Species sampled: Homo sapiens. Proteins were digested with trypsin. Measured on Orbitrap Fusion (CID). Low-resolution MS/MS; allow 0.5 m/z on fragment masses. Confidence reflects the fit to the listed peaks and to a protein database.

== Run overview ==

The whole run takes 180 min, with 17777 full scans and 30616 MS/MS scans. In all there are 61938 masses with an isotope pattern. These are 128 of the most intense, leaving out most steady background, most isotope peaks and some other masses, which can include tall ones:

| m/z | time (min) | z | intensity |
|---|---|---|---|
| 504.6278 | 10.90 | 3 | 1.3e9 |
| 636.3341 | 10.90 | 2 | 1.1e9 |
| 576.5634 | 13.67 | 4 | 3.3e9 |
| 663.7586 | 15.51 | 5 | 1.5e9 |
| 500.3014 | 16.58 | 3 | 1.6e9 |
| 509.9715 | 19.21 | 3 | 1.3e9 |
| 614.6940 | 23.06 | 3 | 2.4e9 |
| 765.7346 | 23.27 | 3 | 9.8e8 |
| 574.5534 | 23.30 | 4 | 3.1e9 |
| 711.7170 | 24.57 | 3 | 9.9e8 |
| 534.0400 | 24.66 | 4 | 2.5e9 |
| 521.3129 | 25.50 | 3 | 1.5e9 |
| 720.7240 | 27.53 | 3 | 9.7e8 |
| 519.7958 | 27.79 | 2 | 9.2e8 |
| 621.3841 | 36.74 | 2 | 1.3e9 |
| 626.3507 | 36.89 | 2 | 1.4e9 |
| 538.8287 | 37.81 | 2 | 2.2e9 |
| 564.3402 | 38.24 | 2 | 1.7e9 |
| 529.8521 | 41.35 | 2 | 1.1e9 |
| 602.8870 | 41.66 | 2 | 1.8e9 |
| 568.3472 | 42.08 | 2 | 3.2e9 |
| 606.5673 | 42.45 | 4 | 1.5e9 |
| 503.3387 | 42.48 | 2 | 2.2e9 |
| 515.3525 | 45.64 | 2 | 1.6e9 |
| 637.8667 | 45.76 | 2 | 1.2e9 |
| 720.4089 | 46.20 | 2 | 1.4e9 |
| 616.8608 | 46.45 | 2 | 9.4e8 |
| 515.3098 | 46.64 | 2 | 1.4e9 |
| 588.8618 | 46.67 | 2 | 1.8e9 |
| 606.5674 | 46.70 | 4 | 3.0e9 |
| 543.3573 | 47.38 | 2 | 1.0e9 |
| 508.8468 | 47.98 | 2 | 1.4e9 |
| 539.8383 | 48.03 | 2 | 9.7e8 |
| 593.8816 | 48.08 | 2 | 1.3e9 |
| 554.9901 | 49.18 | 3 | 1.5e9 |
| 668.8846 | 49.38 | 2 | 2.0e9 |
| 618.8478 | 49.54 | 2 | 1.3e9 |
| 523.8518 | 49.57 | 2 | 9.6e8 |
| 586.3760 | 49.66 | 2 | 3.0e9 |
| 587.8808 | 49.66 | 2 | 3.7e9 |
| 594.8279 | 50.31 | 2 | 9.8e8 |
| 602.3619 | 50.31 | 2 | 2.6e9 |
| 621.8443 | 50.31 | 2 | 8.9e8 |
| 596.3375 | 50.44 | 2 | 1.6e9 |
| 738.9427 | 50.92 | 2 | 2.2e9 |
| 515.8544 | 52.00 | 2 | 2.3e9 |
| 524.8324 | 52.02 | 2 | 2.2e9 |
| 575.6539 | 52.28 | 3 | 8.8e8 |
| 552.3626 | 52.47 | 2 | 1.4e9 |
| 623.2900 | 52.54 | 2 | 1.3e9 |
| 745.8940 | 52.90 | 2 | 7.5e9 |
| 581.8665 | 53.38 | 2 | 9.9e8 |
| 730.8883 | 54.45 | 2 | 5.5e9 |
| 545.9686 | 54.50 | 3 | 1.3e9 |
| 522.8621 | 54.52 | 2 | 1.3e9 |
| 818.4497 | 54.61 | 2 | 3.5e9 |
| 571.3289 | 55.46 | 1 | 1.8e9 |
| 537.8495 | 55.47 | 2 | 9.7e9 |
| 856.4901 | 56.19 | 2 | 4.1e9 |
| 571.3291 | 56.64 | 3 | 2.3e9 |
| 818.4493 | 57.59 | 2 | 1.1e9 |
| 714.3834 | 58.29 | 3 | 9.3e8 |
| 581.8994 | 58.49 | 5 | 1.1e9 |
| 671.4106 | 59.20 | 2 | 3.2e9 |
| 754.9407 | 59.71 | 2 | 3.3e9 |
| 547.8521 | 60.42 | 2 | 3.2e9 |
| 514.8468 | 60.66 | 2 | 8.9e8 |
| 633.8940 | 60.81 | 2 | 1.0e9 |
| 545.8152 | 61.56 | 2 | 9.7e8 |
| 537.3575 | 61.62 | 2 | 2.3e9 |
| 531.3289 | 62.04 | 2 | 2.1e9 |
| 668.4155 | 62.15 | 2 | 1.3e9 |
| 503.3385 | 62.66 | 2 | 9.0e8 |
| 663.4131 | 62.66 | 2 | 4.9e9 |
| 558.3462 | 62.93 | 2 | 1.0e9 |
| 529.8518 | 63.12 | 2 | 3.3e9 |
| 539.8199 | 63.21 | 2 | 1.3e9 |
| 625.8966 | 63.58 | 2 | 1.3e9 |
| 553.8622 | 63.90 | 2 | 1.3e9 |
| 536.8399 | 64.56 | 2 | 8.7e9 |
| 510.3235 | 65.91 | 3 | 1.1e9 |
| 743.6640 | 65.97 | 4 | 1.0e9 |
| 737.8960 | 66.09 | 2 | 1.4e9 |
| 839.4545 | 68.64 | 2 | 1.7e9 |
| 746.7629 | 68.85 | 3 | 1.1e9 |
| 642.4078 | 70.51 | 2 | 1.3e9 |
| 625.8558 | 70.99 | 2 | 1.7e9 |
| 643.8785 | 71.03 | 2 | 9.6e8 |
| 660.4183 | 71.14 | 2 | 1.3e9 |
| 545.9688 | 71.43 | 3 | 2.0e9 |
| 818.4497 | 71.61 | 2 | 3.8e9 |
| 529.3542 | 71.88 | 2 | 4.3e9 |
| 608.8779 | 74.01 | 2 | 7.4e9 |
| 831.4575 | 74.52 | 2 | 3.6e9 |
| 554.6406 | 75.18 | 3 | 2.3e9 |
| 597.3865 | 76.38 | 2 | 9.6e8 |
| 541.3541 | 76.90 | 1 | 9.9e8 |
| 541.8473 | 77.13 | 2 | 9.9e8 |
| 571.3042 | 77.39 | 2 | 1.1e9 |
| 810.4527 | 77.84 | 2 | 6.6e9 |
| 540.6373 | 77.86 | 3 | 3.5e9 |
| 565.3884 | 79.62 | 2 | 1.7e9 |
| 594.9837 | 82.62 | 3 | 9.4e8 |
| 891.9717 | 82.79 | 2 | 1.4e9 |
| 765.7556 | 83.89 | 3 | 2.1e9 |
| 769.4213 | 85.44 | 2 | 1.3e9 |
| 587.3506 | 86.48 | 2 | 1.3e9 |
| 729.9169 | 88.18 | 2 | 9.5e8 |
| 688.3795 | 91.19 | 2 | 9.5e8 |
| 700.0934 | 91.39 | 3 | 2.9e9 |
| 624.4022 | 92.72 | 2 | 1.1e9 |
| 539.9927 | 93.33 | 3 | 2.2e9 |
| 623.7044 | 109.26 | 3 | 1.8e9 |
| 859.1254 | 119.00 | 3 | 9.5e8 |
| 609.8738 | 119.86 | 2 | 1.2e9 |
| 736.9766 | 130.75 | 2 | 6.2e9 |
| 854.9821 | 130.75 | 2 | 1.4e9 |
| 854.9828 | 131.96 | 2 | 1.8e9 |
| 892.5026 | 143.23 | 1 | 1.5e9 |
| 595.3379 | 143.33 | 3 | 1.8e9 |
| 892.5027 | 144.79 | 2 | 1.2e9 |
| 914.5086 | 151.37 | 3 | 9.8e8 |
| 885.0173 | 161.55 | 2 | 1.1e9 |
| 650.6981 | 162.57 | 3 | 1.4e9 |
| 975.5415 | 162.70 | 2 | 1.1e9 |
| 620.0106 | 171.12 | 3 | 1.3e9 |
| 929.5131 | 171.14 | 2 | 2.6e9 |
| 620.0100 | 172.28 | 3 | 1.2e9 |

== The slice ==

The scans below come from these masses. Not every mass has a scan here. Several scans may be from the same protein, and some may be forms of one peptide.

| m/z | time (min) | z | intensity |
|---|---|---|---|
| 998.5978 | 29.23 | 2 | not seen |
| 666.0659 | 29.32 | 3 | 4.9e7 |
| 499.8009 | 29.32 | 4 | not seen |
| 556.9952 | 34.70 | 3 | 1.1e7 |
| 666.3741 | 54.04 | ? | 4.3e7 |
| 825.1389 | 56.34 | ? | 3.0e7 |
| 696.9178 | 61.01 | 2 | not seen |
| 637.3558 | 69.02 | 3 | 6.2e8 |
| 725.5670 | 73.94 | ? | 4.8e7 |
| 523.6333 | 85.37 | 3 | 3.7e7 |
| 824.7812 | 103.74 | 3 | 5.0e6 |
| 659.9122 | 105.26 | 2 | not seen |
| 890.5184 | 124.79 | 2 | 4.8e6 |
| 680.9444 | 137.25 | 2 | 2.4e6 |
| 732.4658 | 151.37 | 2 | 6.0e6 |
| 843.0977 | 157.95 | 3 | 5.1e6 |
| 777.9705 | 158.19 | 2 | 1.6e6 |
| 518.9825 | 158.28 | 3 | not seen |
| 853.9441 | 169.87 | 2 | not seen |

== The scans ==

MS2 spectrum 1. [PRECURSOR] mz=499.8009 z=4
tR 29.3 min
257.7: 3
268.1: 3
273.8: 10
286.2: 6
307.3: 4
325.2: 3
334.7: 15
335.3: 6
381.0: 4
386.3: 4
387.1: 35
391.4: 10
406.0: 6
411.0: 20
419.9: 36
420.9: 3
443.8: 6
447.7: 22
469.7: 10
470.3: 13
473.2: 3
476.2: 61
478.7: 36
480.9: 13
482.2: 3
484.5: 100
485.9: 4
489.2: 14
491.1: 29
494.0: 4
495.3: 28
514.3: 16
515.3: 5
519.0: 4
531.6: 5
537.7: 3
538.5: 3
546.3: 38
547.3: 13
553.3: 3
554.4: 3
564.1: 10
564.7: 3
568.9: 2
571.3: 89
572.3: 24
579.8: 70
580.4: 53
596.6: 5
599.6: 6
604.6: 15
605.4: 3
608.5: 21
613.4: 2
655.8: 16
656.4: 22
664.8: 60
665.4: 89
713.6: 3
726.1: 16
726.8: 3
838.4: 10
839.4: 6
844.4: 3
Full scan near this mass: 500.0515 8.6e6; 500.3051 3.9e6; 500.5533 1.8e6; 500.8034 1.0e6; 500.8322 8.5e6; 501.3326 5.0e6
Identified fragments: 546.3 y3 | 273.8 y3 2+ | 480.9 y5 2+ | 579.8 y7 2+ | 387.1 y7 3+ | 608.5 y8 2+ | 664.8 y9 2+ | 713.6 y10 2+ | 476.2 y10 3+ | 386.3 b2 | 514.3 b3 | 571.3 b4 | 391.4 b6 2+ | 838.4 b7 | 419.9 b7 2+ | 726.1 b11 2+ | 553.3 b4-H2O | 411.0 b7-H2O 2+ | 515.3 b3 13C | 572.3 b4 13C | 839.4 b7 13C
Best match: [TMT6plex]-GVQGPP[Oxidation]GPTGK[TMT6plex]P[Oxidation]GK[TMT6plex] (likely)
From: Collagen alpha-1(XI) chain (COL11A1, P12107), if the peptide is right

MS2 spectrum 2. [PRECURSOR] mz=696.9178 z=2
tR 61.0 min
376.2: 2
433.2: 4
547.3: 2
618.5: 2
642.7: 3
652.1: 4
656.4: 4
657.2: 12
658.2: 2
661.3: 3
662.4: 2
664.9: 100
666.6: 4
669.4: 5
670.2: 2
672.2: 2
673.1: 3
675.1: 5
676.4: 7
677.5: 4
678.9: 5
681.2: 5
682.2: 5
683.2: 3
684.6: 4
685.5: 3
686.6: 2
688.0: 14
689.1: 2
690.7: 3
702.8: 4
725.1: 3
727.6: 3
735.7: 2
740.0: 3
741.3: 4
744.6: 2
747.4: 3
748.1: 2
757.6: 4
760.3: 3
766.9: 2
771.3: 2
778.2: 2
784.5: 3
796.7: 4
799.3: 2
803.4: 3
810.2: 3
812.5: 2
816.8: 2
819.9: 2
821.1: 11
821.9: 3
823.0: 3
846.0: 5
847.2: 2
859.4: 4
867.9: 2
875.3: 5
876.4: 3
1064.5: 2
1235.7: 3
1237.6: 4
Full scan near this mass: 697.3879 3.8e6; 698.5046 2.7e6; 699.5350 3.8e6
Identified fragments: 376.2 y1 | 433.2 y2 | 747.4 y5 | 1064.5 y8 | 547.3 b3 | 760.3 b5 | 688.0 p-H2O 2+
Best match: [TMT6plex]-VM[Oxidation]AVNSIGK[TMT6plex] (probable)
From: Neuronal cell adhesion molecule (NRCAM, Q92823)

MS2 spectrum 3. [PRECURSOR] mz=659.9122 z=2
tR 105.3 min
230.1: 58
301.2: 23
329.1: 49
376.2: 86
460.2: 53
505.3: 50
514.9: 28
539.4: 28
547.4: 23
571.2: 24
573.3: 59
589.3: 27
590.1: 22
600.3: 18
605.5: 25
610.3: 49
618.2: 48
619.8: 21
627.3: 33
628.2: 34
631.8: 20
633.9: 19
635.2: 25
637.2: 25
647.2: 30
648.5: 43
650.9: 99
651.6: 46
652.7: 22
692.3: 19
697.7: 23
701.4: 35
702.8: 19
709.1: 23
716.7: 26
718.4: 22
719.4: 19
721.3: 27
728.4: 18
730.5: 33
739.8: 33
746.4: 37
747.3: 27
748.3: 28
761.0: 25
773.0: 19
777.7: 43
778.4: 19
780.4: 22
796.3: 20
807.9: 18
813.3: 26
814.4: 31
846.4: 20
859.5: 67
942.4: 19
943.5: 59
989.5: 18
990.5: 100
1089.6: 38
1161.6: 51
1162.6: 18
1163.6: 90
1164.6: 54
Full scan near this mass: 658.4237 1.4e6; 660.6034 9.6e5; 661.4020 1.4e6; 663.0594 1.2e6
Identified fragments: 376.2 y1 | 505.3 y2 | 618.2 y3 | 746.4 y4 | 859.5 y5 | 990.5 y6 | 329.1 b1 | 460.2 b2 | 573.3 b3 | 701.4 b4 | 814.4 b5 | 943.5 b6 | 600.3 y3-H2O | 728.4 y4-H2O | 301.2 a1 | 650.9 p-H2O 2+
Best match: [TMT6plex]-VMLQLEK[TMT6plex] (confident)
From: Inositol polyphosphate-5-phosphatase A (INPP5A, Q14642)

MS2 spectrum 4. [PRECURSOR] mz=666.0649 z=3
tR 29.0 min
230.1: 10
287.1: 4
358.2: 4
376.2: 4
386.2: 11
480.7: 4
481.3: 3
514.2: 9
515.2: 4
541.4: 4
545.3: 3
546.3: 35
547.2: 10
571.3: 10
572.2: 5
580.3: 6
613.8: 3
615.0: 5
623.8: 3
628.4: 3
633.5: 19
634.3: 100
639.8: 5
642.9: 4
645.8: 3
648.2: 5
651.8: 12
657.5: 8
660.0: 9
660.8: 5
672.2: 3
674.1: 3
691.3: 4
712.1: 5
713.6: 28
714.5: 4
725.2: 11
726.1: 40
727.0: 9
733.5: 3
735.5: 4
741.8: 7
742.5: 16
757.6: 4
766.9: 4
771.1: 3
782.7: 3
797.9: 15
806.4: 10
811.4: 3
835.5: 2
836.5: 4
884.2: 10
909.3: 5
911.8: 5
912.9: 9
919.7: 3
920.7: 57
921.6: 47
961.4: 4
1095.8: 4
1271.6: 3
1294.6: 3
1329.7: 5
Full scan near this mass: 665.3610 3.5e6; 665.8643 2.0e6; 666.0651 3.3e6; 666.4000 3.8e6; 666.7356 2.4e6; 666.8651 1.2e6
Identified fragments: 376.2 y1 | 546.3 y3 | 713.6 y10 2+ | 741.8 y11 2+ | 806.4 y12 2+ | 287.1 b1 | 386.2 b2 | 514.2 b3 | 571.3 b4 | 726.1 b11 2+ | 660.0 p-H2O 3+ | 572.2 b4 13C
Best match: [TMT6plex]-GVQGPP[Oxidation]GPTGK[TMT6plex]P[Oxidation]GK[TMT6plex] (likely); alternatively [TMT6plex]-GVQGP[Oxidation]PGPTGK[TMT6plex]P[Oxidation]GK[TMT6plex] (unlikely)
From: Collagen alpha-1(XI) chain (COL11A1, P12107), if the peptide is right

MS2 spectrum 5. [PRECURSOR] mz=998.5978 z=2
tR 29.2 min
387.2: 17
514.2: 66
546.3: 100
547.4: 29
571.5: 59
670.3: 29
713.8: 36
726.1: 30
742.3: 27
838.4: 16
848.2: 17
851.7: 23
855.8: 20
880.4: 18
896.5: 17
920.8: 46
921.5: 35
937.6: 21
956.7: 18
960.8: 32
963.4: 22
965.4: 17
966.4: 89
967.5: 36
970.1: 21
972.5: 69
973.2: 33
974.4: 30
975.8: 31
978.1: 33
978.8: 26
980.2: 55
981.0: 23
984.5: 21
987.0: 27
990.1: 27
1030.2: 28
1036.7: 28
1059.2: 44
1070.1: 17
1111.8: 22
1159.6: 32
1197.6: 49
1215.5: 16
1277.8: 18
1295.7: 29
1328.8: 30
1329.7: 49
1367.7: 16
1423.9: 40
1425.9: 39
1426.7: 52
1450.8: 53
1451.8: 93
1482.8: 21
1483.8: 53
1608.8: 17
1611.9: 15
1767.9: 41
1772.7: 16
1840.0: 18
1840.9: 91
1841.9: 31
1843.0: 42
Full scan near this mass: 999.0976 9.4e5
Identified fragments: 546.3 y3 | 960.8 y5 | 1215.5 y8 | 1328.8 y9 | 1425.9 y10 | 713.8 y10 2+ | 1482.8 y11 | 742.3 y11 2+ | 855.8 y13 2+ | 514.2 b3 | 571.5 b4 | 838.4 b7 | 1036.7 b9 | 1450.8 b11 | 726.1 b11 2+ | 547.4 y3 13C
Best match: [TMT6plex]-GVQGPP[Oxidation]GPTGK[TMT6plex]P[Oxidation]GK[TMT6plex] (likely)
From: Collagen alpha-1(XI) chain (COL11A1, P12107), if the peptide is right

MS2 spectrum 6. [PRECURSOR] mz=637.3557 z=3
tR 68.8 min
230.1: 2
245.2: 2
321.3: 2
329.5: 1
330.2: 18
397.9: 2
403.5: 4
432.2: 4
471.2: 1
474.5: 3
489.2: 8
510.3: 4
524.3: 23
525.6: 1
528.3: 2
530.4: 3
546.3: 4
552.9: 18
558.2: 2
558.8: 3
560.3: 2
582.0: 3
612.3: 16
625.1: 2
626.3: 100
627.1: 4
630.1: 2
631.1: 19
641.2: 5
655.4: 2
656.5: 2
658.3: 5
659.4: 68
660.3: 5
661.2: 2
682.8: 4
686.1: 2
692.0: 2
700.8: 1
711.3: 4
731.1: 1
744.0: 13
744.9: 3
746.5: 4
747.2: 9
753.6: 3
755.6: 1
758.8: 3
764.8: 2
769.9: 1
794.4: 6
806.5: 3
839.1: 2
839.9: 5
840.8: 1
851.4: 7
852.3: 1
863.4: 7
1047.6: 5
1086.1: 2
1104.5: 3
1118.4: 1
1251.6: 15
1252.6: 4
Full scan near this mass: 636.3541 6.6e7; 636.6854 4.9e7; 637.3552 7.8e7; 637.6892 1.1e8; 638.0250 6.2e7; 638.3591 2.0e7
Identified fragments: 489.2 y2 | 546.3 y3 | 659.4 y4 | 330.2 y4 2+ | 806.5 y5 | 863.4 y6 | 432.2 y6 2+ | 530.4 y8 2+ | 558.8 y9 2+ | 794.4 b6 | 851.4 b7 | 1047.6 b9 | 524.3 b9 2+ | 1104.5 b10 | 552.9 b10 2+ | 1251.6 b11 | 626.3 b11 2+ | 682.8 b12 2+ | 711.3 b13 2+ | 528.3 y3-H2O | 660.3 y4 13C | 852.3 b7 13C | 1252.6 b11 13C
Best match: [TMT6plex]-GPQGPQGPVGFP[Oxidation]GP[Oxidation]K[TMT6plex] (probable)
From: Collagen alpha-1(XI) chain (COL11A1, P12107)

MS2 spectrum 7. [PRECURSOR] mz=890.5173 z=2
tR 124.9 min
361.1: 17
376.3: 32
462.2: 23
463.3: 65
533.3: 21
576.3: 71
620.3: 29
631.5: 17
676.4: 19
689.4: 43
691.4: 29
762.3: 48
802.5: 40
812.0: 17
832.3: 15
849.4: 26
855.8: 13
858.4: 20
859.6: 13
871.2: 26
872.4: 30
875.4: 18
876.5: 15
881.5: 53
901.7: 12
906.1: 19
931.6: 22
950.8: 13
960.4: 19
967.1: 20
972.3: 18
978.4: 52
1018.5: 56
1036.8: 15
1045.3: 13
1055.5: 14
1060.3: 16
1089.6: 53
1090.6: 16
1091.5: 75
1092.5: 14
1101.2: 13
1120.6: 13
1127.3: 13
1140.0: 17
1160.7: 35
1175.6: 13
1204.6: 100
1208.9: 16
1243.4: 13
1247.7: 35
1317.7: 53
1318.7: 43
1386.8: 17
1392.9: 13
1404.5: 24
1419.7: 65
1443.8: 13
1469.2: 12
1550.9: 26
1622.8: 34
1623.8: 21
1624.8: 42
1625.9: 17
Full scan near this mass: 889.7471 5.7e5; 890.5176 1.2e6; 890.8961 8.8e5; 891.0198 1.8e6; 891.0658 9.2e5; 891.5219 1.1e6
Identified fragments: 376.3 y1 | 463.3 y2 | 576.3 y3 | 689.4 y4 | 802.5 y5 | 931.6 y6 | 1018.5 y7 | 1089.6 y8 | 1160.7 y9 | 1247.7 y10 | 1318.7 y11 | 1419.7 y12 | 361.1 b1 | 462.2 b2 | 533.3 b3 | 620.3 b4 | 691.4 b5 | 762.3 b6 | 849.4 b7 | 978.4 b8 | 1091.5 b9 | 1204.6 b10 | 1317.7 b11 | 960.4 b8-H2O | 1386.8 b12-H2O | 881.5 p-H2O 2+ | 1090.6 y8 13C | 1092.5 b9 13C
Best match: [TMT6plex]-MTASAASELILSK[TMT6plex] (confident)
From: Calcium-dependent secretion activator 1 (CADPS, Q9ULU8)

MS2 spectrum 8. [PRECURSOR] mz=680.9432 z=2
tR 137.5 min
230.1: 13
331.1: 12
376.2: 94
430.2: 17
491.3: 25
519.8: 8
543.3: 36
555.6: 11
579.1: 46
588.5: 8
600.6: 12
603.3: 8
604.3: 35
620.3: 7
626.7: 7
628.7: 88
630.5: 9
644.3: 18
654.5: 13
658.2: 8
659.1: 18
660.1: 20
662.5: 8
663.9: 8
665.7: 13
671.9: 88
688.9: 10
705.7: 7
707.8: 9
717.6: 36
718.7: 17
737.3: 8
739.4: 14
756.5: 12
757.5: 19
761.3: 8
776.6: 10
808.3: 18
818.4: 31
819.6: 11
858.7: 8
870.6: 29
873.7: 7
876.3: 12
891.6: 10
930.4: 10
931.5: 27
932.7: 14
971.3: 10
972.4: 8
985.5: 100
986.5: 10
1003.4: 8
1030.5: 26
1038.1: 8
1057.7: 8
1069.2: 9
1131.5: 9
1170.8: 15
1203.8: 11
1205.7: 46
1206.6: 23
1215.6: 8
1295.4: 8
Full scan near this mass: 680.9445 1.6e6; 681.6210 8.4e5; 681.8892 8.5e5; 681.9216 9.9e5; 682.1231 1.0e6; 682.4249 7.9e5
Identified fragments: 376.2 y1 | 491.3 y2 | 604.3 y3 | 717.6 y4 | 818.4 y5 | 931.5 y6 | 1030.5 y7 | 331.1 b1 | 430.2 b2 | 543.3 b3 | 644.3 b4 | 757.5 b5 | 870.6 b6 | 985.5 b7 | 739.4 b5-H2O | 671.9 p-H2O 2+ | 718.7 y4 13C | 819.6 y5 13C | 932.7 y6 13C | 986.5 b7 13C
Best match: [TMT6plex]-TVLTLLDK[TMT6plex] (confident)
From: Caveolae-associated protein 2 (CAVIN2, O95810)

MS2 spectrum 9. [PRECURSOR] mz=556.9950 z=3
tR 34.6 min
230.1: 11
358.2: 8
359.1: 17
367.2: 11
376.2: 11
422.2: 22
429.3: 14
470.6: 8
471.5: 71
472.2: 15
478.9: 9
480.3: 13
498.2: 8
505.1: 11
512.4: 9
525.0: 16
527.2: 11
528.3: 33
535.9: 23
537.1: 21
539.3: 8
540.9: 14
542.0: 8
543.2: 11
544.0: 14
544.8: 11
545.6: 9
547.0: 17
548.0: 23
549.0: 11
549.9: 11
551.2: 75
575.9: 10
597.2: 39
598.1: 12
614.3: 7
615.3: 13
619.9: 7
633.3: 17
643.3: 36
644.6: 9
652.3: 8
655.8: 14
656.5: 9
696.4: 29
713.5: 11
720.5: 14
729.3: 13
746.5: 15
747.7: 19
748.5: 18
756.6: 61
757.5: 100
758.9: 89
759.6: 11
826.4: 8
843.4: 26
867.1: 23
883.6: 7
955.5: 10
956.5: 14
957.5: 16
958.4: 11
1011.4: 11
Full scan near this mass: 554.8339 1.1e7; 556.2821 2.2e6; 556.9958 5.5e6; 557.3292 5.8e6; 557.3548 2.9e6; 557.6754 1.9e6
Identified fragments: 359.1 y3 | 614.3 y5 | 713.5 y6 | 358.2 b2 | 429.3 b3 | 615.3 b5 | 729.3 b6 | 843.4 b7 | 422.2 b7 2+ | 956.5 b8 | 478.9 b8 2+ | 655.8 b11 2+ | 498.2 y4-NH3 | 528.3 b4 or b9 2+ | 597.2 b5-H2O or y5-NH3 | 551.2 p-H2O 3+
Best match: [TMT6plex]-GAAVSNNIVVRPSR (confident)
From: Neuronal cell adhesion molecule (NRCAM, Q92823)

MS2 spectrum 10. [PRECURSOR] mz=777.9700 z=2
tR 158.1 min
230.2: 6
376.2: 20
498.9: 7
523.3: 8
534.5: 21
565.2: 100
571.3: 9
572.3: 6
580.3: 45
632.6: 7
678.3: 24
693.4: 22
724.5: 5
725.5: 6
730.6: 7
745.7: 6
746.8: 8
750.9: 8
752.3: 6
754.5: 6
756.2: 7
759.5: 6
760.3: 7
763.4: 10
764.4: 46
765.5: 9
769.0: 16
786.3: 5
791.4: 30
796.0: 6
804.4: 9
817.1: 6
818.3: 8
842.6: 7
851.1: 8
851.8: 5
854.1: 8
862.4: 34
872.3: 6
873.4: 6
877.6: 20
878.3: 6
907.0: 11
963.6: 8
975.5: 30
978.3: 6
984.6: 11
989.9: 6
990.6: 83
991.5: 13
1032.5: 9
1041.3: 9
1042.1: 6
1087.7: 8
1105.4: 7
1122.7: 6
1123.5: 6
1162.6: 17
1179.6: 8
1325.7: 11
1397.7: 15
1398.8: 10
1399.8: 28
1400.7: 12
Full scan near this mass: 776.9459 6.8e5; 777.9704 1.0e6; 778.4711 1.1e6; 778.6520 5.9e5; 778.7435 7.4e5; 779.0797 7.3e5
Identified fragments: 376.2 y1 | 523.3 y2 | 580.3 y3 | 693.4 y4 | 764.4 y5 | 877.6 y6 | 990.6 y7 | 1162.6 y9 | 565.2 b3 | 678.3 b4 | 791.4 b5 | 862.4 b6 | 975.5 b7 | 1032.5 b8 | 1179.6 b9 | 1087.7 y8-H2O | 763.4 a5 | 769.0 p-H2O 2+ | 765.5 y5 13C | 991.5 y7 13C
Best match: [TMT6plex]-YGDLIALGFK[TMT6plex] (confident)
From: Long-chain-fatty-acid--CoA ligase ACSBG1 (ACSBG1, Q96GR2)

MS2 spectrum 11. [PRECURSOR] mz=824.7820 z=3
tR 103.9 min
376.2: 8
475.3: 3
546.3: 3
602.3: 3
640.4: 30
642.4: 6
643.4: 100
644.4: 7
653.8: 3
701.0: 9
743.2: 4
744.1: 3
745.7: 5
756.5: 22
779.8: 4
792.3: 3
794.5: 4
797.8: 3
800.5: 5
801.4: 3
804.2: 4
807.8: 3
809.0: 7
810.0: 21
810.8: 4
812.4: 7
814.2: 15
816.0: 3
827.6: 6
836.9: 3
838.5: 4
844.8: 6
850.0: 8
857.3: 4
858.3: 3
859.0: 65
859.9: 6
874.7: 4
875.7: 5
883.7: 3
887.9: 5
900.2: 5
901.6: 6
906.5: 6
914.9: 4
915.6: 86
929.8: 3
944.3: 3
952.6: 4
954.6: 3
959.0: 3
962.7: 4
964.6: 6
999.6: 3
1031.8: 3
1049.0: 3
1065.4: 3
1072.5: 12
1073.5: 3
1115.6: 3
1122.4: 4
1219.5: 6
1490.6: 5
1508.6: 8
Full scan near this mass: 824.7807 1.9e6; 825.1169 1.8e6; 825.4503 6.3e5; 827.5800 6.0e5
Identified fragments: 376.2 y1 | 475.3 y2 | 546.3 y3 | 643.4 y4 | 756.5 y5 | 827.6 y6 | 964.6 y7 | 701.0 y11 2+ | 901.6 y15 2+ | 1072.5 b8 | 1219.5 b9 | 653.8 b10 2+ | 1508.6 b12 | 859.0 b14 2+ | 915.6 b15 2+ | 999.6 b17 2+ | 1049.0 b18 2+ | 1490.6 b12-H2O | 814.2 b13-H2O 2+ | 850.0 b14-H2O 2+ | 644.4 y4 13C
Best match: [TMT6plex]-PTWGTQGDFSTTHALPAVK[TMT6plex] (confident)
From: Calcium-dependent secretion activator 1 (CADPS, Q9ULU8)

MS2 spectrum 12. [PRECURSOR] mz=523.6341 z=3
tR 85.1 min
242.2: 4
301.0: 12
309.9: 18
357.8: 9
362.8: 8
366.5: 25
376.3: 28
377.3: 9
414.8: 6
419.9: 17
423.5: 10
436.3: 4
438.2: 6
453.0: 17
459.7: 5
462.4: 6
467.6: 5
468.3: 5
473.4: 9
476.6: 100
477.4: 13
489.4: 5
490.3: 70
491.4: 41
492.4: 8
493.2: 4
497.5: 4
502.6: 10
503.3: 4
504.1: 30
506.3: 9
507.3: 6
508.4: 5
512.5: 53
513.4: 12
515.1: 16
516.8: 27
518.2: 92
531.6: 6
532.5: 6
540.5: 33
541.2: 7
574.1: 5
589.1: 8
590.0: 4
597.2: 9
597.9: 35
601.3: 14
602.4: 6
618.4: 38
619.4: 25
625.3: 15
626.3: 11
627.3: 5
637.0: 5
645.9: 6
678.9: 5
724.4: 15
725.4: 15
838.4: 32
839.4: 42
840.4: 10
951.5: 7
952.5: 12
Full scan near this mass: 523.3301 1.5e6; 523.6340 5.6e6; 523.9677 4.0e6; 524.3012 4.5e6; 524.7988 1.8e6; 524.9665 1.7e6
Identified fragments: 376.3 y1 | 489.4 y2 | 618.4 y3 | 309.9 y3 2+ | 366.5 y4 2+ | 423.5 y5 2+ | 724.4 b4 | 362.8 b4 2+ | 838.4 b5 | 419.9 b5 2+ | 951.5 b6 | 476.6 b6 2+ | 540.5 b7 2+ | 601.3 y3-NH3 | 377.3 y1 13C | 602.4 y3-NH3 13C
Best match: [TMT6plex]-TYETNLEIK[TMT6plex] (confident)
From: NACHT, LRR and PYD domains-containing protein 7 (NLRP7, Q8WX94)

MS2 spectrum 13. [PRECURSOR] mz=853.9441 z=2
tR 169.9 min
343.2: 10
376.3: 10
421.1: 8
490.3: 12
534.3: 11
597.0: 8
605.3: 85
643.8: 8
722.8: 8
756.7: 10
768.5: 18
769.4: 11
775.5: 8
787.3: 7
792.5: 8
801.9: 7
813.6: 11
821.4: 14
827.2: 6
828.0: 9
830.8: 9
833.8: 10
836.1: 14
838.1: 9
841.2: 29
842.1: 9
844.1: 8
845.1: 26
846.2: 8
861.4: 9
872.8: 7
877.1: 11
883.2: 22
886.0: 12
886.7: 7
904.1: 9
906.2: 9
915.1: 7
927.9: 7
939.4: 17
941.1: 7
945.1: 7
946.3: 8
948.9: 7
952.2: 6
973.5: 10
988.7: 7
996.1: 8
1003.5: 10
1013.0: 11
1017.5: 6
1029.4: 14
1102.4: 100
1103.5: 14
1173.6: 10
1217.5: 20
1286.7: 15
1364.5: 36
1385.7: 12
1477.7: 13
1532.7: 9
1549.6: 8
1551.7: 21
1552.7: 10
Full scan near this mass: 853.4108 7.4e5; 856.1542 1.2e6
Identified fragments: 421.1 y3 | 792.5 y6 | 939.4 y7 | 1102.4 y8 | 1217.5 y9 | 1364.5 y10 | 343.2 b1 | 490.3 b2 | 605.3 b3 | 768.5 b4 | 1029.4 b6 | 1286.7 b8 | 1385.7 b9 | 1532.7 b10 | 845.1 p-H2O 2+ | 769.4 b4 13C | 1103.5 y8 13C
Best match: [TMT6plex]-LFDYFNQEVFR (confident)
From: Inositol polyphosphate-5-phosphatase A (INPP5A, Q14642)

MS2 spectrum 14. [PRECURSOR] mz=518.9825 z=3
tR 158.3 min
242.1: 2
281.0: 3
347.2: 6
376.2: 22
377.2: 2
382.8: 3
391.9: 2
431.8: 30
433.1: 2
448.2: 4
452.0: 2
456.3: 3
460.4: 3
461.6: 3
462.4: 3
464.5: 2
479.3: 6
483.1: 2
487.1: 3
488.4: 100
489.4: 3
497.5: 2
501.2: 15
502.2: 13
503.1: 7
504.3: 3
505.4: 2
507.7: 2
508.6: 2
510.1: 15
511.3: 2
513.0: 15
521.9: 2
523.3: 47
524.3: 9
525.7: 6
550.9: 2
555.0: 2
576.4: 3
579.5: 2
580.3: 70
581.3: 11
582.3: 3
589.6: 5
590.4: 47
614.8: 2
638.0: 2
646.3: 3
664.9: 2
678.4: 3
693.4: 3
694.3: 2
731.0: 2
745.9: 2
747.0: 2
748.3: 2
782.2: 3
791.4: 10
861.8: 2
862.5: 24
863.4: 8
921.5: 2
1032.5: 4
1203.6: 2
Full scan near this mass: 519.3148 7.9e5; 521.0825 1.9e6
Same neutral mass as scan 10, at another charge and at about the same time. Shared peaks include that scan's b4, b5, b6, b8, y1, y2, y3 and y4.
Identified fragments: 376.2 y1 | 523.3 y2 | 580.3 y3 | 693.4 y4 | 347.2 y4 2+ | 382.8 y5 2+ | 678.4 b4 | 791.4 b5 | 862.5 b6 | 431.8 b6 2+ | 488.4 b7 2+ | 1032.5 b8 | 590.4 b9 2+ | 479.3 b7-H2O 2+ | 513.0 p-H2O 3+ | 377.2 y1 13C | 524.3 y2 13C | 581.3 y3 13C | 863.4 b6 13C
Best match: [TMT6plex]-YGDLIALGFK[TMT6plex] (confident)
From: Long-chain-fatty-acid--CoA ligase ACSBG1 (ACSBG1, Q96GR2)

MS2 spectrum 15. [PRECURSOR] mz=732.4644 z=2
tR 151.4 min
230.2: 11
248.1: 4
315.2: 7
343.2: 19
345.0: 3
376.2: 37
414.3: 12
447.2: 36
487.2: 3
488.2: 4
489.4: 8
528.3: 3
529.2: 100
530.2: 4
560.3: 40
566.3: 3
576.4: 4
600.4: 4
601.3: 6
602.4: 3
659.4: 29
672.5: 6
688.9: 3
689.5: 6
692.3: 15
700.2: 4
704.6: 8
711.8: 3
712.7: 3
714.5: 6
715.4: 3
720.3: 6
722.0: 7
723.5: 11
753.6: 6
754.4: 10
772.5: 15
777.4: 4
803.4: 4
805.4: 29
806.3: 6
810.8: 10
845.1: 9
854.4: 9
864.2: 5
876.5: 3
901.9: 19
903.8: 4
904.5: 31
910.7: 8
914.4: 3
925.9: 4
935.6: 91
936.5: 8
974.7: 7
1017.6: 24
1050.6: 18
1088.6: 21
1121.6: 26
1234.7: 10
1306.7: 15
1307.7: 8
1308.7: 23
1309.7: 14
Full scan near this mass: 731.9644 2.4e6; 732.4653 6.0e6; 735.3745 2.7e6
Identified fragments: 376.2 y1 | 447.2 y2 | 560.3 y3 | 659.4 y4 | 772.5 y5 | 935.6 y6 | 1050.6 y7 | 1121.6 y8 | 343.2 b1 | 414.3 b2 | 529.2 b3 | 692.3 b4 | 805.4 b5 | 904.5 b6 | 1017.6 b7 | 1088.6 b8 | 315.2 a1 | 777.4 a5 | 876.5 a6 | 723.5 p-H2O 2+ | 530.2 b3 13C | 806.3 b5 13C | 936.5 y6 13C
Best match: [TMT6plex]-LADYLVLAK[TMT6plex] (confident)
From: Long-chain-fatty-acid--CoA ligase ACSBG1 (ACSBG1, Q96GR2)

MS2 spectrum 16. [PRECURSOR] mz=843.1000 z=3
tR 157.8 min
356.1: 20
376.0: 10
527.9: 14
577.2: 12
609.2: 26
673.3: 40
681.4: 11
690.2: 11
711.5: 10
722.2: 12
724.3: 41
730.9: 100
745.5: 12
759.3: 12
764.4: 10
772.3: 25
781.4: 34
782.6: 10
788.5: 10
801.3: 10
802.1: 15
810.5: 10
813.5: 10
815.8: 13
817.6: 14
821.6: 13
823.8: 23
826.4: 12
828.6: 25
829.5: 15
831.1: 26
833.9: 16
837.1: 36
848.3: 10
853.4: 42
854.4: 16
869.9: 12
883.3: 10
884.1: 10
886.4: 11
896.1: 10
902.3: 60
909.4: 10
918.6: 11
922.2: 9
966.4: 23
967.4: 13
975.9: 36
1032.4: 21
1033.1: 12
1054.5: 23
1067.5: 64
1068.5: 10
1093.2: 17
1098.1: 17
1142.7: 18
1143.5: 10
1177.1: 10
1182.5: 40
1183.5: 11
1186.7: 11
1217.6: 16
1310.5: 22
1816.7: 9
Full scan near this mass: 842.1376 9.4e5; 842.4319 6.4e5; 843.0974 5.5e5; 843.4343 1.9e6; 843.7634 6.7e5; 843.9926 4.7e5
Identified fragments: 577.2 y5 | 724.3 y6 | 853.4 y7 | 1067.5 y9 | 1182.5 y10 | 1310.5 y11 | 1816.7 y16 | 909.4 y16 2+ | 1093.2 y19 2+ | 711.5 b4 | 356.1 b4 2+ | 1054.5 b8 | 527.9 b8 2+ | 1217.6 b9 | 609.2 b9 2+ | 673.3 b10 2+ | 730.9 b11 2+ | 781.4 b12 2+ | 902.3 b14 2+ | 975.9 b15 2+ | 1032.4 b16 2+ | 1098.1 b17 2+ | 1177.1 b19 2+ | 966.4 y17 2+ or y8 | 837.1 p-H2O 3+ | 854.4 y7 13C | 1068.5 y9 13C | 1183.5 y10 13C
Best match: [TMT6plex]-LRPDANSAYQDTLEFLMASR (confident)
From: FERM, ARHGEF and pleckstrin domain-containing protein 1 (FARP1, Q9Y4F1)

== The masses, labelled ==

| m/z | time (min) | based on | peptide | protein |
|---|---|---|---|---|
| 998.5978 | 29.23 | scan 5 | [TMT6plex]-GVQGPP[Oxidation]GPTGK[TMT6plex]P[Oxidation]GK[TMT6plex] (uncertain) | COL11A1, if the peptide is right |
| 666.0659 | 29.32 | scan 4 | [TMT6plex]-GVQGPP[Oxidation]GPTGK[TMT6plex]P[Oxidation]GK[TMT6plex] (uncertain) | COL11A1, if the peptide is right |
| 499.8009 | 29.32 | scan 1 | [TMT6plex]-GVQGPP[Oxidation]GPTGK[TMT6plex]P[Oxidation]GK[TMT6plex] (uncertain) | COL11A1, if the peptide is right |
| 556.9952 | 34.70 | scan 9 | [TMT6plex]-GAAVSNNIVVRPSR | NRCAM |
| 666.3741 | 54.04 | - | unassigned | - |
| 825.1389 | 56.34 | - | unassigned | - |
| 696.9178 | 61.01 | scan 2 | [TMT6plex]-VM[Oxidation]AVNSIGK[TMT6plex] | NRCAM |
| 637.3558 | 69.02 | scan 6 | [TMT6plex]-GPQGPQGPVGFP[Oxidation]GP[Oxidation]K[TMT6plex] | COL11A1 |
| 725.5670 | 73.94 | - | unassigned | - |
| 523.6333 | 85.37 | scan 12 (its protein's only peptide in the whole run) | [TMT6plex]-TYETNLEIK[TMT6plex] | NLRP7 (rests on one peptide) |
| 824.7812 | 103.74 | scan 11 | [TMT6plex]-PTWGTQGDFSTTHALPAVK[TMT6plex] | CADPS |
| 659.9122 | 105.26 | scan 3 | [TMT6plex]-VMLQLEK[TMT6plex] | INPP5A |
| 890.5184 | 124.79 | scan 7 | [TMT6plex]-MTASAASELILSK[TMT6plex] | CADPS |
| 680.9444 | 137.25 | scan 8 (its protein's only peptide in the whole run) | [TMT6plex]-TVLTLLDK[TMT6plex] | CAVIN2 (rests on one peptide) |
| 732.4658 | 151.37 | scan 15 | [TMT6plex]-LADYLVLAK[TMT6plex] | ACSBG1 |
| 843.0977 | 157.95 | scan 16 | [TMT6plex]-LRPDANSAYQDTLEFLMASR | FARP1 |
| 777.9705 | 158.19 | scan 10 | [TMT6plex]-YGDLIALGFK[TMT6plex] | ACSBG1 |
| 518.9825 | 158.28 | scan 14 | [TMT6plex]-YGDLIALGFK[TMT6plex] | ACSBG1 |
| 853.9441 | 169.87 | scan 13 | [TMT6plex]-LFDYFNQEVFR | INPP5A |

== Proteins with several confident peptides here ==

- Scans 2 and 9: 2 peptides of Neuronal cell adhesion molecule (NRCAM, Q92823). These scans cover residues 130-143 and 721-729 of its 1304 residues.
- Scans 3 and 13: 2 peptides of Inositol polyphosphate-5-phosphatase A (INPP5A, Q14642). These scans cover residues 277-283 and 285-295 of its 412 residues.
- Scans 7 and 11: 2 peptides of Calcium-dependent secretion activator 1 (CADPS, Q9ULU8). These scans cover residues 258-270 and 441-459 of its 1353 residues.
- Scans 10, 14 and 15: 2 peptides of Long-chain-fatty-acid--CoA ligase ACSBG1 (ACSBG1, Q96GR2). These scans cover residues 116-125 and 427-435 of its 724 residues.